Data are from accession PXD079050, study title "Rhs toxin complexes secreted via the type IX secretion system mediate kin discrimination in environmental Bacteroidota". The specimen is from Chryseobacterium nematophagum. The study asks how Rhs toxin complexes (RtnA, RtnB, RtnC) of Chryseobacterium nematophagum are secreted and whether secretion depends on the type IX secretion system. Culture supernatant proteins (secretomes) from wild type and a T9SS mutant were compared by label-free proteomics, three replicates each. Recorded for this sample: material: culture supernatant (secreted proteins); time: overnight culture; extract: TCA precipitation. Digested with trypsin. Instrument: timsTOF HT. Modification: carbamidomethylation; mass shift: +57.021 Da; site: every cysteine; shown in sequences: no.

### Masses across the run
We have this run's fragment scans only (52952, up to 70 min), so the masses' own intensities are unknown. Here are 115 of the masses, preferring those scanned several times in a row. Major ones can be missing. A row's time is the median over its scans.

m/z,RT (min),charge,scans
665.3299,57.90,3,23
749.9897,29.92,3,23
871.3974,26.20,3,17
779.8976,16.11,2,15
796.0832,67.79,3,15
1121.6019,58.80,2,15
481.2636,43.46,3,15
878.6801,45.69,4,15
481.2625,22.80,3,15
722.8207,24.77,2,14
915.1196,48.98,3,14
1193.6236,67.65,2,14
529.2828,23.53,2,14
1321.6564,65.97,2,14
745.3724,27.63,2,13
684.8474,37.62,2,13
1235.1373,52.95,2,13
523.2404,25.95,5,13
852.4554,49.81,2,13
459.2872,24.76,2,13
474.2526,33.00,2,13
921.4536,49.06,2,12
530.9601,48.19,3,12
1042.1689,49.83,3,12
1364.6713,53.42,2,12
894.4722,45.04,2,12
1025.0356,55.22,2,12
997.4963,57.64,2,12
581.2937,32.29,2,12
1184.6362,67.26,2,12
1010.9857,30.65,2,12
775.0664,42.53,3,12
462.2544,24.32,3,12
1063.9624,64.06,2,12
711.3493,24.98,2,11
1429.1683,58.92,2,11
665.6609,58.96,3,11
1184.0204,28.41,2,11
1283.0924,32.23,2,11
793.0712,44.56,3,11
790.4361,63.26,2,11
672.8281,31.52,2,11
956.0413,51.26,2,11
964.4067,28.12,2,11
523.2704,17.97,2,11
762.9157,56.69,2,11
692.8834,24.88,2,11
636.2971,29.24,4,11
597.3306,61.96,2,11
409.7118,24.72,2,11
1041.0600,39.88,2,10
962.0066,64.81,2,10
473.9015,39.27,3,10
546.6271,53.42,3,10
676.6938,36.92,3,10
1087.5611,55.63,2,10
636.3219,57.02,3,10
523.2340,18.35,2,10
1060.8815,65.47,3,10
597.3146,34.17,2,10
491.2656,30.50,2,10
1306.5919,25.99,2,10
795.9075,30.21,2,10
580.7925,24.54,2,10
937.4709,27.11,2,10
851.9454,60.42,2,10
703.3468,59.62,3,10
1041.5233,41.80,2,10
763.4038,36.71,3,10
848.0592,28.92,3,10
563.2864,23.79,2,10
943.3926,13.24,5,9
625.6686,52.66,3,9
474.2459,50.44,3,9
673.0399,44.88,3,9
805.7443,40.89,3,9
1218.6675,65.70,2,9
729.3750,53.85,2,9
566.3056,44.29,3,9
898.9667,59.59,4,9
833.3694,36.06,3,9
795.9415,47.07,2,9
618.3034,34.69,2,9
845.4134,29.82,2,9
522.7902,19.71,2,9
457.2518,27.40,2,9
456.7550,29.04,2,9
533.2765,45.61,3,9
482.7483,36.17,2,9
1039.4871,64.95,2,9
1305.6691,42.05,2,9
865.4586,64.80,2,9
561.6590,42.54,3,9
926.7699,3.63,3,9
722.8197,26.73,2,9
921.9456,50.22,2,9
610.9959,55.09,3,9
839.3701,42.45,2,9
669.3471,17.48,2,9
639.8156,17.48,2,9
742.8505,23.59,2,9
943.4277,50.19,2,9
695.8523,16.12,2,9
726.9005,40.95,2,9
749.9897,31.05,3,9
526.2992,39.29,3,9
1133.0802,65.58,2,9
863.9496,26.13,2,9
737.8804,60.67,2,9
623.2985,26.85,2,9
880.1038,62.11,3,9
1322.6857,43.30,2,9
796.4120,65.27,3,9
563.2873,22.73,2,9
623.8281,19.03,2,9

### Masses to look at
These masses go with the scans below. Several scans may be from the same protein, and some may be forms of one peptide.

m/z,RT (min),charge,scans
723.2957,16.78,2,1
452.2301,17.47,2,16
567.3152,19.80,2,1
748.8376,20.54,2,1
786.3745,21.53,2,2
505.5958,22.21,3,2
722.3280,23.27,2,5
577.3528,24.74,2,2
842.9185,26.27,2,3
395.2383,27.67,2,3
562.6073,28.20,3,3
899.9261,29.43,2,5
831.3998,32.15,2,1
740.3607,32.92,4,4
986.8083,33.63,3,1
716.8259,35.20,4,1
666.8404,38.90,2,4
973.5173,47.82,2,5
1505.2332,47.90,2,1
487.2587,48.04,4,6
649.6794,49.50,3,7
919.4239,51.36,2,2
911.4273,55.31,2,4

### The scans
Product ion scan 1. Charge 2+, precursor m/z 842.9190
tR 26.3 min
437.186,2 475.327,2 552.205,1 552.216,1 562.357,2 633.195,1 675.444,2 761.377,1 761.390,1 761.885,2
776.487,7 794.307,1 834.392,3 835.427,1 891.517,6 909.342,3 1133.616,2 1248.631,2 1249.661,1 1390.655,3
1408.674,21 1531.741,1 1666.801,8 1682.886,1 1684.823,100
Likeliest peptide: YICDNQDTISSKLK
Match confidence: 0.99
Competing matches: none
From: Albumin (ALB, P02769, Bos taurus), a common contaminant
Marked peaks:
437.19  b3
475.33  y4
552.22  b4
562.36  y5
675.44  y6
761.38  y13++
761.89  y13++ isotope
776.49  y7
794.31  b6
891.52  y8
909.34  b7
1133.62  y10
1248.63  y11
1390.66  y12-H2O
1408.67  y12
1684.82  p

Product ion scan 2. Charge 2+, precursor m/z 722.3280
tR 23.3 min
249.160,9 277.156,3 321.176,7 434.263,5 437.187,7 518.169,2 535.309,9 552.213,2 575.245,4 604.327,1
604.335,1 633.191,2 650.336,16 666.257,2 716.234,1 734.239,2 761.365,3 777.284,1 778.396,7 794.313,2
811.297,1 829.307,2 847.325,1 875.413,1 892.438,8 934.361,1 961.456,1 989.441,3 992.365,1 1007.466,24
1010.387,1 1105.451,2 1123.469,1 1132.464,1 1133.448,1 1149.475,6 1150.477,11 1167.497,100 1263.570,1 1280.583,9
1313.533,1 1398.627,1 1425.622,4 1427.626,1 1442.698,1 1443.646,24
Against scan 1, this peptide measures about 241.18 Da lighter. Shared peaks include scan 1's b3, b4 and b6. Moved by the same mass: scan 1's y5 to 321.18 (y3 here), y6 to 434.26 (y4 here), y7 to 535.31 (y5 here), y8 to 650.34 (y6 here), y10 to 892.44 (y8 here).
Likeliest peptide: YICDNQDTISSK
Match confidence: 0.99
Competing matches: none
From: Albumin (ALB, P02769, Bos taurus), a common contaminant
Marked peaks:
249.16  a2
277.16  b2
321.18  y3
434.26  y4
437.19  b3
518.17  int. CDNQ
535.31  y5
552.21  b4
575.25  y10-H2O++
650.34  y6
666.26  b5
761.37  y7-NH3
777.28  b6-NH3
778.40  y7
794.31  b6
875.41  y8-NH3
892.44  y8
1007.47  y9
1010.39  b8
1123.47  b9
1150.48  y10-NH3
1167.50  y10
1280.58  y11
1443.65  p

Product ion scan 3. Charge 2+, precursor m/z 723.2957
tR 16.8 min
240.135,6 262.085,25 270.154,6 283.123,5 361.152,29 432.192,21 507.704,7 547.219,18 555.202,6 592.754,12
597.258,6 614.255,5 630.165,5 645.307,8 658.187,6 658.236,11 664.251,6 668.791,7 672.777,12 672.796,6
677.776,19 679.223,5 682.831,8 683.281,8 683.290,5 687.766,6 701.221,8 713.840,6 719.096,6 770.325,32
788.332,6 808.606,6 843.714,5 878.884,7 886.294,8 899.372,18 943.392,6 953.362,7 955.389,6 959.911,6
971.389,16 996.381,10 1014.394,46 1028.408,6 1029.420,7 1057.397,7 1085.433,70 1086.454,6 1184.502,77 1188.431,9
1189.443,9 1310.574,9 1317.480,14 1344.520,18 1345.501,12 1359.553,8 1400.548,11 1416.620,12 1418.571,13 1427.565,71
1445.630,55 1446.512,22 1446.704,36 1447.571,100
Likeliest peptide: TCVADESHAGCE[Dehydrated]K
Match confidence: 0.90
Competing matches: none
From: Albumin (ALB, P02769, Bos taurus), a common contaminant
Marked peaks:
240.14  y2-H2O
262.09  b2
361.15  b3
432.19  b4
507.70  y9++
547.22  b5
592.75  y11++
664.25  y12-NH3++
672.78  y12++
683.29  y6
770.33  y7
899.37  y8
943.39  a9
971.39  b9
996.38  y9-H2O
1014.39  y9
1028.41  b10
1029.42  b10 isotope
1085.43  y10
1184.50  y11
1188.43  b11
1189.44  b11 isotope
1344.52  y12

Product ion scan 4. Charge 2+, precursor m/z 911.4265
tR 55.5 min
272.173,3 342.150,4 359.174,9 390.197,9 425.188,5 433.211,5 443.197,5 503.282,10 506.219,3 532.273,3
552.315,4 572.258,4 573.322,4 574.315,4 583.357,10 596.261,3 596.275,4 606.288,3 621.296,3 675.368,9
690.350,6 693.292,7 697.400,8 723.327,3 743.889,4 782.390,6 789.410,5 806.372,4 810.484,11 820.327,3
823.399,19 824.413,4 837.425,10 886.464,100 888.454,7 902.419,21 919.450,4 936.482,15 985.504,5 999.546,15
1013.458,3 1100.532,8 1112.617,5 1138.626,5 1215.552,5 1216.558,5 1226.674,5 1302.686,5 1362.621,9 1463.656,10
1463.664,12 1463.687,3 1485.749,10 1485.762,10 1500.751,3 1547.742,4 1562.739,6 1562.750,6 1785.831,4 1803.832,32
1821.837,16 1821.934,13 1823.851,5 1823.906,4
Likeliest peptide: QMVTFDDFYTAIENK
Match confidence: 0.99
Competing matches: none
From: Acyl carrier protein (D1631_04610, A0A3M7TKD2)
Marked peaks:
342.15  b3-NH3
359.17  b3
390.20  y3
443.20  b4-NH3
503.28  y4
574.32  y5
675.37  y6
723.33  y12-H2O++
820.33  b7-NH3
902.42  p-H2O++
985.50  y8
1100.53  y9
1215.55  y10
1216.56  y10 isotope
1362.62  y11
1463.66  y12
1562.74  y13
1821.84  p

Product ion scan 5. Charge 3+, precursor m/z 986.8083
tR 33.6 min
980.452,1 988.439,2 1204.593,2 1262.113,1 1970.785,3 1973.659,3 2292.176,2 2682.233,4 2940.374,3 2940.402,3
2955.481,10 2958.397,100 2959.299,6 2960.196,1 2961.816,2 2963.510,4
Likeliest peptide: YICDNQDTISSKLKECCDKPLLEK with an M+1 precursor
Match confidence: 0.15
Competing matches: YICDN[Deamidated]QDTISSKLKECCDKPLLEK [0.10]; YICDNQ[Deamidated]DTISSKLKECCDKPLLEK [0.10]
From: Albumin (ALB, P02769, Bos taurus), a common contaminant, if the peptide is right
Marked peaks under the best match:
980.45  p-H2O+++
2292.18  y19
2682.23  b22

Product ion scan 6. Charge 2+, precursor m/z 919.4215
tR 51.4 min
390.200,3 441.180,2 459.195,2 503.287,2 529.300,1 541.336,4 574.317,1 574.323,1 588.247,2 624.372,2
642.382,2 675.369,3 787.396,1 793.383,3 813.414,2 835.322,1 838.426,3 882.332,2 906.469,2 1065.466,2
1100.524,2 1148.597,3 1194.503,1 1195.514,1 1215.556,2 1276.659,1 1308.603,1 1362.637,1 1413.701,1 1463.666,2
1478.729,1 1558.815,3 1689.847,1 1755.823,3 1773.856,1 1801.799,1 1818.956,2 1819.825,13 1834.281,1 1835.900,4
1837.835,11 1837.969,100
Compared with scan 4, the neutral mass is about 15.99 Da heavier. The peaks in common include scan 4's y3, y4, y5, y6, y9, y10, y11 and y12.
Likeliest peptide: QM[Oxidation]VTFDDFYTAIENK
Match confidence: 0.90
Competing matches: none
From: Acyl carrier protein (D1631_04610, A0A3M7TKD2)
Marked peaks:
390.20  y3
459.20  b4-NH3
503.29  y4
574.32  y5
675.37  y6
835.32  b7-H2O
838.43  y7
1100.52  y9
1215.56  y10
1362.64  y11
1463.67  y12
1837.84  p
Likely also present: GASVTLIEQTSDDWWK/2 at m/z 918.45, with b6 529.30, b7 642.38, y8 1065.47, y9 1194.50

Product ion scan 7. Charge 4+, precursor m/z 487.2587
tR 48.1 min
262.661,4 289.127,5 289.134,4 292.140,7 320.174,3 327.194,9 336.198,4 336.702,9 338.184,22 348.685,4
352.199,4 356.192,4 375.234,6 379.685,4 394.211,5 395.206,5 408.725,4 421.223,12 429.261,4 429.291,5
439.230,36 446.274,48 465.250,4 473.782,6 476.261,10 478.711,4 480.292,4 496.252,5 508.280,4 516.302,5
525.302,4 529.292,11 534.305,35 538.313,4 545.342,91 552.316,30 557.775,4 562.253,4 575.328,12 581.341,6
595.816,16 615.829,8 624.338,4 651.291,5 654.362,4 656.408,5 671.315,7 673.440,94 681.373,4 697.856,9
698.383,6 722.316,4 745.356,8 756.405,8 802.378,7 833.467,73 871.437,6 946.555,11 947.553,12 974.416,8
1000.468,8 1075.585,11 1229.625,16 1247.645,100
Likeliest peptide: SLHTLFGDELCKVASLR
Match confidence: 0.99
Competing matches: none
From: Albumin (ALB, P02769, Bos taurus), a common contaminant
Marked peaks:
289.13  int. CK
320.17  b3-H2O
338.18  b3
352.20  int. LHT
375.23  y3
408.73  y7-NH3++
421.22  b4-H2O
439.23  b4
446.27  y4
473.78  y8++
529.29  y9-H2O++
534.31  b5-H2O
545.34  y5
552.32  b5
595.82  y10++
656.41  y6-NH3
673.44  y6
681.37  b6-H2O
697.86  y12++
756.41  b7
833.47  y7
871.44  b8
946.56  y8
947.55  y8 isotope
1000.47  b9
1075.59  y9
1229.63  y11-H2O
1247.65  y11

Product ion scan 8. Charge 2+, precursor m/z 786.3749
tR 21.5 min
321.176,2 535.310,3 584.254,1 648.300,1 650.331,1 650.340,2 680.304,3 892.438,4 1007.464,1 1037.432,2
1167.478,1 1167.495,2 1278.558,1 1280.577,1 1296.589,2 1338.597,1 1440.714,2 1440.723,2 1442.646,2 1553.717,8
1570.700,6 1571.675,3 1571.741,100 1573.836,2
Against scan 2, this peptide measures about 128.09 Da heavier. The peaks in common include scan 2's y3, y5, y6, y8, y9, y10 and y11. Shifted by that mass: scan 2's b4 to 680.30 (b5 here).
Likeliest peptide: KYICDNQDTISSK
Match confidence: 0.90
Competing matches: none
From: Albumin (ALB, P02769, Bos taurus), a common contaminant
Marked peaks:
321.18  y3
535.31  y5
584.25  y10++
650.33  y6
680.30  b5
892.44  y8
1007.46  y9
1037.43  b8
1167.50  y10
1280.58  y11
1338.60  b11
1571.74  p

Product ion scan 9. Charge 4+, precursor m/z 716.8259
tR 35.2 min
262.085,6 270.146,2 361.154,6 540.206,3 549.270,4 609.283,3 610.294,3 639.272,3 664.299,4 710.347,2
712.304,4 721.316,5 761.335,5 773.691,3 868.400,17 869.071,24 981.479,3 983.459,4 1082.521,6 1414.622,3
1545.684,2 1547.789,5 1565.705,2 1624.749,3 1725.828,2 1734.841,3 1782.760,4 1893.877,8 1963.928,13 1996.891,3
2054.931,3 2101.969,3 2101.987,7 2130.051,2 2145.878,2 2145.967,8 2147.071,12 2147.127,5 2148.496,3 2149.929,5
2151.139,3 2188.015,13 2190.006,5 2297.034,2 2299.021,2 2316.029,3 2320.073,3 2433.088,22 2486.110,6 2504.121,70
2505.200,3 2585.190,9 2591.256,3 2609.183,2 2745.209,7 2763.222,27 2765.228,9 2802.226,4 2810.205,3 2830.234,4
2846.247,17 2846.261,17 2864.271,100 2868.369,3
Against scan 3, the neutral mass is about 1418.70 Da heavier. Recurring here: that scan's b2 and b3. Moved by the same mass: that scan's y6 to 2101.99 (y18 here), y9 to 2433.09 (y21 here), y10 to 2504.12 (y22 here), y12 to 2763.22 (y24 here).
Likeliest peptide: TCVADESHAGCEKSLHTLFGDELCK
Match confidence: 0.99
Competing matches: none
From: Albumin (ALB, P02769, Bos taurus), a common contaminant
Marked peaks:
262.09  b2
361.15  b3
549.27  y4
610.29  y10++
664.30  y5
710.35  y12++
721.32  y6
981.48  y8
1082.52  y9
1547.79  y13
1782.76  b16
1893.88  y16
1996.89  b18
2101.99  y18
2316.03  b21
2433.09  y21
2486.11  y22-H2O
2504.12  y22
2585.19  y23-H2O
2745.21  y24-H2O
2763.22  y24
2864.27  p

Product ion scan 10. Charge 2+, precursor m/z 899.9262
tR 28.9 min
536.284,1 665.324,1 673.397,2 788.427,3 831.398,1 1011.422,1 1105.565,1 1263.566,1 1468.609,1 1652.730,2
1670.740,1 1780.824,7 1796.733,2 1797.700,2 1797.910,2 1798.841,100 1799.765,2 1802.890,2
Likeliest peptide: HGDLLECADDRADLAK
Match confidence: 0.90
Competing matches: none
From: Albumin (ALB, P02769, Bos taurus), a common contaminant
Marked peaks:
536.28  b5
665.32  b6
673.40  y6
788.43  y7
831.40  y15++
1011.42  b9
1263.57  y11
1468.61  b13
1652.73  b15
1798.84  p

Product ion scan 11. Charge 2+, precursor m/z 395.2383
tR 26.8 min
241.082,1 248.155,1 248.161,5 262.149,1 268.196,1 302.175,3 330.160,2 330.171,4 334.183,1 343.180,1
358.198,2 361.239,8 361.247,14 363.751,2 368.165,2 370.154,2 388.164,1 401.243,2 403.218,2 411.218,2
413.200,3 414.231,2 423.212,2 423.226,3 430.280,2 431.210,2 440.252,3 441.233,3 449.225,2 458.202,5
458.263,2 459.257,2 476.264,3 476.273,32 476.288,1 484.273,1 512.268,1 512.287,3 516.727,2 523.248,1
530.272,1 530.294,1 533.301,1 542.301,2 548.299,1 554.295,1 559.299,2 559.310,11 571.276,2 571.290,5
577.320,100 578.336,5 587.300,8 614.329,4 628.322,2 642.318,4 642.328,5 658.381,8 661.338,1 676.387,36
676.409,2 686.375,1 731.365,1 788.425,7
Likeliest peptide: LVTDLTK
Match confidence: 0.95
Competing matches: none
From: Albumin (ALB, P02769, Bos taurus), a common contaminant
Marked peaks:
248.16  y2
361.25  y3
458.26  y4-H2O
476.27  y4
559.31  y5-H2O
577.32  y5
658.38  y6-H2O
676.39  y6

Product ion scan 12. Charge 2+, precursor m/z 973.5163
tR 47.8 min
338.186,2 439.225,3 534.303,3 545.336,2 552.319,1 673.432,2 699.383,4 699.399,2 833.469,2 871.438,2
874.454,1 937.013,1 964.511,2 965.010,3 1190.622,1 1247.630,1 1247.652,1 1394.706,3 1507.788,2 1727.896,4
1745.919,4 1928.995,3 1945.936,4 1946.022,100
The same neutral mass as scan 7, in a different charge state and at about the same time. Recurring here: that scan's b3, b4, b5, b8, y5, y6, y7 and y11.
Likeliest peptide: SLHTLFGDELCKVASLR
Match confidence: 0.99
Competing matches: none
From: Albumin (ALB, P02769, Bos taurus), a common contaminant
Marked peaks:
338.19  b3
439.23  b4
534.30  b5-H2O
545.34  y5
552.32  b5
673.43  y6
699.38  b6
833.47  y7
871.44  b8
964.51  p-H2O++
965.01  p-NH3++
1190.62  y10
1247.65  y11
1394.71  y12
1507.79  y13
1727.90  y15-H2O
1745.92  y15
1946.02  p

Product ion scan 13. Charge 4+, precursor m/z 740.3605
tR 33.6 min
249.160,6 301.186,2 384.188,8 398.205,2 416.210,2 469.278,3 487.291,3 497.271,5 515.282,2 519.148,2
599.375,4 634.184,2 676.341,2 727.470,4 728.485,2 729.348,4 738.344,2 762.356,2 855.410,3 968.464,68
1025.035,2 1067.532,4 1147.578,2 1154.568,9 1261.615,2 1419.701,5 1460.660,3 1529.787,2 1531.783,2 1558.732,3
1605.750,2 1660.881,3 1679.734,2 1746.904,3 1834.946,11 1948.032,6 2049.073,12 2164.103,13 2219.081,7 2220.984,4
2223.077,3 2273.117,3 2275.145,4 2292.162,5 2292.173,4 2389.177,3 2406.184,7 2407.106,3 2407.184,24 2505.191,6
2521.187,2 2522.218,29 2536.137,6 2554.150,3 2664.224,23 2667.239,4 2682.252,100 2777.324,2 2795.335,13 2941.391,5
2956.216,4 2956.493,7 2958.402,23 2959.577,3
Likeliest peptide: YICDNQDTISSKLKECCDKPLLEK with an M+1 precursor
Match confidence: 0.45
Competing matches: YICDN[Deamidated]QDTISSKLKECCDKPLLEK [0.25]; YICDNQ[Deamidated]DTISSKLKECCDKPLLEK [0.15]
From: Albumin (ALB, P02769, Bos taurus), a common contaminant
Marked peaks under the best match:
249.16  a2
599.38  y5
727.47  y6
1025.04  y17++
1419.70  y11
1660.88  y13
1834.95  y15
1948.03  y16
2049.07  y17
2164.10  y18
2275.15  y19-NH3
2292.16  y19
2389.18  y20-NH3
2406.18  y20
2407.18  y20 isotope
2664.22  b22-H2O
2682.25  b22
2777.32  y23-NH3

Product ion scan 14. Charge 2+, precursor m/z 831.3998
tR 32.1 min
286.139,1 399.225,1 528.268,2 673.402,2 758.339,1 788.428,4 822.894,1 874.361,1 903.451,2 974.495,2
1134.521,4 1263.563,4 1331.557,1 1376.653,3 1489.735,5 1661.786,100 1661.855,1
Compared with scan 10, the neutral mass is about 137.05 Da lighter. The peaks in common include that scan's y6, y7 and y11. Moved by the same mass: that scan's b5 to 399.23 (b4 here), b6 to 528.27 (b5 here), b9 to 874.36 (b8 here), b13 to 1331.56 (b12 here).
Likeliest peptide: GDLLECADDRADLAK
Match confidence: 0.99
Competing matches: none
From: Albumin (ALB, P02769, Bos taurus), a common contaminant
Marked peaks:
286.14  b3
399.23  b4
528.27  b5
673.40  y6
758.34  b14++
788.43  y7
874.36  b8
903.45  y8
974.50  y9
1134.52  y10
1263.56  y11
1331.56  b12
1376.65  y12
1489.74  y13
1661.79  p

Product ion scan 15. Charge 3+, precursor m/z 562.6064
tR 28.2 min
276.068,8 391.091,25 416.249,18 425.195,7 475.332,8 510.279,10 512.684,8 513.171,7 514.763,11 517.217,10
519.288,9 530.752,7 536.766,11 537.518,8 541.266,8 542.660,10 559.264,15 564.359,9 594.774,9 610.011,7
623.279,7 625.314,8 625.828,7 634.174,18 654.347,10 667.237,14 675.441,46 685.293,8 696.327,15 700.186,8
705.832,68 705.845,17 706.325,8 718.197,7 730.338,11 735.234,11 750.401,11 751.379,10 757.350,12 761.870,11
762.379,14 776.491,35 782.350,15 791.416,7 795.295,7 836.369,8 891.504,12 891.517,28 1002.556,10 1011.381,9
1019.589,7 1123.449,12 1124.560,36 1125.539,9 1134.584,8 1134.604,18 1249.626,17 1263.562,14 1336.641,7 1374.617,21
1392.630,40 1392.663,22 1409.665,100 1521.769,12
Compared with scan 1, the neutral mass is about 0.97 Da heavier. Shared peaks include that scan's y4, y6, y7 and y8. Moved by the same mass, divided by the ion's charge: scan 1's b6 to 795.30, y10 to 1134.60, y11 to 1249.63, y12 to 1409.67, y13++ to 761.87.
Likeliest peptide: YICDN[Deamidated]QDTISSKLK
Match confidence: 0.85
Competing matches: YICDNQ[Deamidated]DTISSKLK [0.15]
The peaks do not settle the modification site.
From: Albumin (ALB, P02769, Bos taurus), a common contaminant
Marked peaks under the best match:
391.09  int. CDN[Deamidated]
416.25  int. ISSK
475.33  y4
625.31  y11++
667.24  b5
675.44  y6
696.33  y12-H2O++
761.87  y13++
776.49  y7
795.30  b6
891.52  y8
1002.56  y9-NH3
1011.38  b8
1019.59  y9
1134.60  y10
1249.63  y11
1392.63  y12-NH3
1409.67  y12

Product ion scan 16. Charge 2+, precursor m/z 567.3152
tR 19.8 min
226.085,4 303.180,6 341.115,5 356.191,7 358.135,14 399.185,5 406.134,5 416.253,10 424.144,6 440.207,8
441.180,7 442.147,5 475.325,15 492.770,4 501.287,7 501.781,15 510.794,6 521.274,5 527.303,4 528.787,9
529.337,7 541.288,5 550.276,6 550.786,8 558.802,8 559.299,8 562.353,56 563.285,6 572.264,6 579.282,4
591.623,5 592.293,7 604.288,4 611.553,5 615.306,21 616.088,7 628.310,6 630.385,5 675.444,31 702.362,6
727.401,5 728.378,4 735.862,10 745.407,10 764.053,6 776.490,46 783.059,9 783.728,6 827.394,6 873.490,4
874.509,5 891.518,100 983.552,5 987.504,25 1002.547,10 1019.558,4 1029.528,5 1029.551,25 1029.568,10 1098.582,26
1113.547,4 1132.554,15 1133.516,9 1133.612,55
Against scan 1, the neutral mass is about 551.21 Da lighter. Recurring here: that scan's y4, y5, y6, y7 and y8. Moved by the same mass: that scan's b7 to 358.14 (b3 here).
Likeliest peptide: NQDTISSKLK
Match confidence: 0.99
Competing matches: none
From: Albumin (ALB, P02769, Bos taurus), a common contaminant
Marked peaks:
226.09  b2-NH3
341.12  b3-NH3
358.14  b3
441.18  b4-H2O
475.33  y4
501.29  y9-H2O++
501.78  y9-NH3++
558.80  p-NH3++
559.30  p-NH3++ isotope
562.35  y5
572.26  b5
675.44  y6
776.49  y7
873.49  y8-H2O
891.52  y8
987.50  b9
1002.55  y9-NH3
1019.56  y9
1133.61  p

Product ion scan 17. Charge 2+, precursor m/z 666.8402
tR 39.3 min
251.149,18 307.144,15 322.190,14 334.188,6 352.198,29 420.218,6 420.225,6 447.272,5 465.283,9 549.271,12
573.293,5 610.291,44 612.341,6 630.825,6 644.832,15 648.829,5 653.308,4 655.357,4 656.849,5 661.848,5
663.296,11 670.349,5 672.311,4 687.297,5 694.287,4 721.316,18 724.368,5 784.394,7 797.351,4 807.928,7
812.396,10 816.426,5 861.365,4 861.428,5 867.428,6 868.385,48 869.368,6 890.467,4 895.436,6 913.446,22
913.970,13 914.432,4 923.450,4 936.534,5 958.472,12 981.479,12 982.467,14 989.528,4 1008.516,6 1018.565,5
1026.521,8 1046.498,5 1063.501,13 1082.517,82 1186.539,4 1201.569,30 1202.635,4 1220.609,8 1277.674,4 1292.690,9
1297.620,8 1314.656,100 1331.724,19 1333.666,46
Relative to scan 9, the neutral mass is about 1531.61 Da lighter. Recurring here: scan 9's y4, y6, y8, y9 and y10++. Moved by the same mass: that scan's b16 to 251.15 (b2 here), b18 to 465.28 (b4 here).
Likeliest peptide: LHTLFGDELCK
Match confidence: 0.99
Competing matches: none
From: Albumin (ALB, P02769, Bos taurus), a common contaminant
Marked peaks:
251.15  b2
307.14  y2
334.19  b3-H2O
352.20  b3
420.23  y3
447.27  b4-H2O
465.28  b4
549.27  y4
610.29  y10++
612.34  b5
721.32  y6
784.39  b7
868.39  y7
895.44  b8-H2O
913.45  b8
981.48  y8
1008.52  b9-H2O
1026.52  b9
1082.52  y9
1186.54  b10
1201.57  y10-H2O

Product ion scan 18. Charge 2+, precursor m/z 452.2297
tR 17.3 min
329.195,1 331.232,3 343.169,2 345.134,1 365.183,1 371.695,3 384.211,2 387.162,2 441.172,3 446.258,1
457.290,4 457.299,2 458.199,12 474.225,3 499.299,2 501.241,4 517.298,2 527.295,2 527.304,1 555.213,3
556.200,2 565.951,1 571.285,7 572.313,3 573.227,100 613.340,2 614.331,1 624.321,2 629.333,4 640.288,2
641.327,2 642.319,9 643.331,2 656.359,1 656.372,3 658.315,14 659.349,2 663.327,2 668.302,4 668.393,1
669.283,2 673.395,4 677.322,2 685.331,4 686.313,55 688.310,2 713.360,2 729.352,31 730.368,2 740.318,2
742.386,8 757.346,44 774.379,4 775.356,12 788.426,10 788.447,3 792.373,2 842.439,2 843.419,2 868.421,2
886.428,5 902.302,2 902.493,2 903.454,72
Against scan 14, this peptide measures about 758.34 Da lighter. The peaks in common include scan 14's y6 and y7. Moved by the same mass: scan 14's b12 to 573.23 (b5 here).
Likeliest peptide: DDRADLAK
Match confidence: 0.99
Competing matches: none
From: Albumin (ALB, P02769, Bos taurus), a common contaminant
Marked peaks:
331.23  y3
387.16  b3
441.17  b4-NH3
446.26  y4
458.20  b4
517.30  y5
555.21  b5-H2O
556.20  b5-NH3
573.23  b5
656.37  y6-NH3
658.32  a6
668.30  b6-H2O
669.28  b6-NH3
673.40  y6
686.31  b6
729.35  a7
740.32  b7-NH3
757.35  b7
788.43  y7
903.45  p

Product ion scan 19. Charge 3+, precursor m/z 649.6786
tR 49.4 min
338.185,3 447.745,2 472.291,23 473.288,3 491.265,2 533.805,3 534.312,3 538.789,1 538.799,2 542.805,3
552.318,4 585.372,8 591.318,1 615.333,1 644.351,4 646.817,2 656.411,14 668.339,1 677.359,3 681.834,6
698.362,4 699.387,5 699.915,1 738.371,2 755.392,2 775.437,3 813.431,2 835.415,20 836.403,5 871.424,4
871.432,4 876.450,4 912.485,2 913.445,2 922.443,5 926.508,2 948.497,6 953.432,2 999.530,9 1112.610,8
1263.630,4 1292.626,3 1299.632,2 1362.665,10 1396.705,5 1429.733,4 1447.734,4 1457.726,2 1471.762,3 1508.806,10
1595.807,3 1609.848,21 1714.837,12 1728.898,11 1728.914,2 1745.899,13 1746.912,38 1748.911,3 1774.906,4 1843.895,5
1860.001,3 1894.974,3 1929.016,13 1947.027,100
Likeliest peptide: SLHTLFGDELCKVASLR[Deamidated]
Match confidence: 0.25
Competing matches: none
From: Albumin (ALB, P02769, Bos taurus), a common contaminant, if the peptide is right
Marked peaks:
338.19  b3
534.31  b5-H2O
538.79  y9++
552.32  b5
656.41  y6-H2O
698.36  y12++
699.39  b6
871.43  b8
1508.81  y13
1609.85  y14
1728.90  y15-H2O
1746.91  y15
1860.00  y16
1947.03  p

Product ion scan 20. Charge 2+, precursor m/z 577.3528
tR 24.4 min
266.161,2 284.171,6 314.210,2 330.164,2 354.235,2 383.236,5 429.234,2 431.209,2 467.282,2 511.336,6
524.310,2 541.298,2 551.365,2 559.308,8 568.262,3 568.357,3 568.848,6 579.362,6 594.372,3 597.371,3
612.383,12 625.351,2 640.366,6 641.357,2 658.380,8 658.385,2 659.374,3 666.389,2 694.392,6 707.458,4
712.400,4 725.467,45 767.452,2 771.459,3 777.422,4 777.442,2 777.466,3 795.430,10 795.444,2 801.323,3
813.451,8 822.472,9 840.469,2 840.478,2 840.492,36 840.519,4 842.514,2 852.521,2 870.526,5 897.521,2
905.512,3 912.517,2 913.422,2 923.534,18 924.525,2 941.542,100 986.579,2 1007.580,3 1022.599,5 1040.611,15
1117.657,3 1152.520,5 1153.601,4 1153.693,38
Relative to scan 11, the neutral mass is about 364.23 Da heavier. Moved by the same mass: that scan's y2 to 612.38 (y5 here), y3 to 725.47 (y6 here), y4 to 840.49 (y7 here), y5 to 941.54 (y8 here), y6 to 1040.61 (y9 here).
Likeliest peptide: LVTDLTKVHK
Match confidence: 0.99
Competing matches: none
From: Albumin (ALB, P02769, Bos taurus), a common contaminant
Marked peaks:
266.16  y2-H2O
284.17  y2
314.21  b3
330.16  int. TDL
354.24  y6-H2O++
383.24  y3
429.23  b4
511.34  y4
524.31  b5-H2O
594.37  y5-H2O
612.38  y5
625.35  b6-H2O
707.46  y6-H2O
725.47  y6
771.46  b7
822.47  y7-H2O
840.49  y7
852.52  b8-H2O
870.53  b8
923.53  y8-H2O
924.53  y8-NH3
941.54  y8
1007.58  b9
1022.60  y9-H2O
1040.61  y9
1153.69  p

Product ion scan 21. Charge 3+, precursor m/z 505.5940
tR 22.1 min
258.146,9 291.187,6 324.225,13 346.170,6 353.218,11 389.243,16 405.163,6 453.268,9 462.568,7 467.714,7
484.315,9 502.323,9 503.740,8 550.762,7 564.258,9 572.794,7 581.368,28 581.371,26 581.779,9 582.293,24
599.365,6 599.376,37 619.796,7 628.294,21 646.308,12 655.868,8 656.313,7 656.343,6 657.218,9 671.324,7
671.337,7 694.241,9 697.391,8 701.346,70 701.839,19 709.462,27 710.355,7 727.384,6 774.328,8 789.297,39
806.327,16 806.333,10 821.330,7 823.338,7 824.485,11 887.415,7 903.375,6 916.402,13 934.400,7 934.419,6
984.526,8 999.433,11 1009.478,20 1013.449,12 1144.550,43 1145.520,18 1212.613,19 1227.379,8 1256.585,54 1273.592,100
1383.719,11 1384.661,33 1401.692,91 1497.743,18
Likeliest peptide: unknown

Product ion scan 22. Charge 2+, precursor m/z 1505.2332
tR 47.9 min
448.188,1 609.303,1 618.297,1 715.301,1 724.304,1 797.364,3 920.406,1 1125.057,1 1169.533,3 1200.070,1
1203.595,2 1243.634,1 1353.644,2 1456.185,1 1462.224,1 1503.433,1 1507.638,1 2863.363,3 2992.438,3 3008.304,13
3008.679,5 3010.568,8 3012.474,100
Likeliest peptide: SHCIAEVEKDAIPENLPPLTADFAEDK
Match confidence: 0.60
Competing matches: none
From: Albumin (ALB, P02769, Bos taurus), a common contaminant, if the peptide is right
Marked peaks:
797.36  b7
1169.53  b10
1203.60  y11
1353.64  b12
2863.36  b26

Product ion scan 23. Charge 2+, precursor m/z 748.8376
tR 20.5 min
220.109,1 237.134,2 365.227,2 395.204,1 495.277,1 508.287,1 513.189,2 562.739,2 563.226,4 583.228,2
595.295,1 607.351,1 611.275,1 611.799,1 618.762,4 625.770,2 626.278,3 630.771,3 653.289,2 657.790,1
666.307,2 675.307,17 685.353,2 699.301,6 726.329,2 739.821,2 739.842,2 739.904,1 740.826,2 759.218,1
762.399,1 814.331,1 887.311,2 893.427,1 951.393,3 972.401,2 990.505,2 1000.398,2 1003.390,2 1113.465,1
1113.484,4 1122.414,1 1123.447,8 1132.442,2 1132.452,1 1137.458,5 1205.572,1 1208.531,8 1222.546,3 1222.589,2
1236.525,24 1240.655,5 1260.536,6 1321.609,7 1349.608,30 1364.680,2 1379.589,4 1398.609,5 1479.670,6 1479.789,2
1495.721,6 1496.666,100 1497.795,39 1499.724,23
Likeliest peptide: VHKECCHGDLLE
Match confidence: 0.99
Competing matches: none
From: Albumin (ALB, P02769, Bos taurus), a common contaminant
Marked peaks:
237.13  b2
365.23  b3
395.20  int. HKE
618.76  b10++
630.77  y10++
666.31  b11-H2O++
675.31  b11++
699.30  y11++
739.82  p-H2O++
814.33  b6
951.39  b7
1003.39  y8
1123.45  b9
1132.44  y9
1208.53  a10
1236.53  b10
1260.54  y10
1321.61  a11
1349.61  b11
1379.59  y11-H2O
1496.67  p

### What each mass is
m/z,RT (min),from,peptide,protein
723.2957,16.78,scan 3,TCVADESHAGCE[Dehydrated]K,"ALB of Bos taurus, a contaminant"
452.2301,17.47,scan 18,DDRADLAK,"ALB of Bos taurus, a contaminant"
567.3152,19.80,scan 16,NQDTISSKLK,"ALB of Bos taurus, a contaminant"
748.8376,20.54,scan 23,VHKECCHGDLLE,"ALB of Bos taurus, a contaminant"
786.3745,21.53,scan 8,KYICDNQDTISSK,"ALB of Bos taurus, a contaminant"
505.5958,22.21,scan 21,unlabelled,-
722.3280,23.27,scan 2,YICDNQDTISSK,"ALB of Bos taurus, a contaminant"
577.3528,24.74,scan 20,LVTDLTKVHK,"ALB of Bos taurus, a contaminant"
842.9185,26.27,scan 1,YICDNQDTISSKLK,"ALB of Bos taurus, a contaminant"
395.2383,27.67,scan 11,LVTDLTK,"ALB of Bos taurus, a contaminant"
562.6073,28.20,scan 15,YICDN[Deamidated]QDTISSKLK (site uncertain),"ALB of Bos taurus, a contaminant"
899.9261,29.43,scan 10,HGDLLECADDRADLAK,"ALB of Bos taurus, a contaminant"
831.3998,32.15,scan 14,GDLLECADDRADLAK,"ALB of Bos taurus, a contaminant"
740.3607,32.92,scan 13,YICDNQDTISSKLKECCDKPLLEK with an M+1 precursor (modification uncertain),"ALB of Bos taurus, a contaminant"
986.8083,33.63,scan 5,YICDNQDTISSKLKECCDKPLLEK with an M+1 precursor (only a guess),"ALB of Bos taurus, a contaminant, if the peptide is right"
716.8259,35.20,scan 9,TCVADESHAGCEKSLHTLFGDELCK,"ALB of Bos taurus, a contaminant"
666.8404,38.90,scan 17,LHTLFGDELCK,"ALB of Bos taurus, a contaminant"
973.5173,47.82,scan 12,SLHTLFGDELCKVASLR,"ALB of Bos taurus, a contaminant"
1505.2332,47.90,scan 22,SHCIAEVEKDAIPENLPPLTADFAEDK (uncertain),"ALB of Bos taurus, a contaminant, if the peptide is right"
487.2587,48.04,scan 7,SLHTLFGDELCKVASLR,"ALB of Bos taurus, a contaminant"
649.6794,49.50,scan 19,SLHTLFGDELCKVASLR[Deamidated] (only a guess),"ALB of Bos taurus, a contaminant, if the peptide is right"
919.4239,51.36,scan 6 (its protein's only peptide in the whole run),QM[Oxidation]VTFDDFYTAIENK,Acyl carrier protein (A0A3M7TKD2) (rests on one peptide)
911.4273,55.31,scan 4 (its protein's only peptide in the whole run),QMVTFDDFYTAIENK,Acyl carrier protein (A0A3M7TKD2) (rests on one peptide)

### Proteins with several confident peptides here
- Scans 1, 2, 3, 7, 8, 9, 10, 11, 12, 13, 14, 15, 16, 17, 18, 20 and 23: 15 peptides of Albumin (ALB, P02769, Bos taurus), a common contaminant. These scans cover residues 76-105 and 257-309 of its 607 residues. Scans 5, 19 and 22 may belong here too.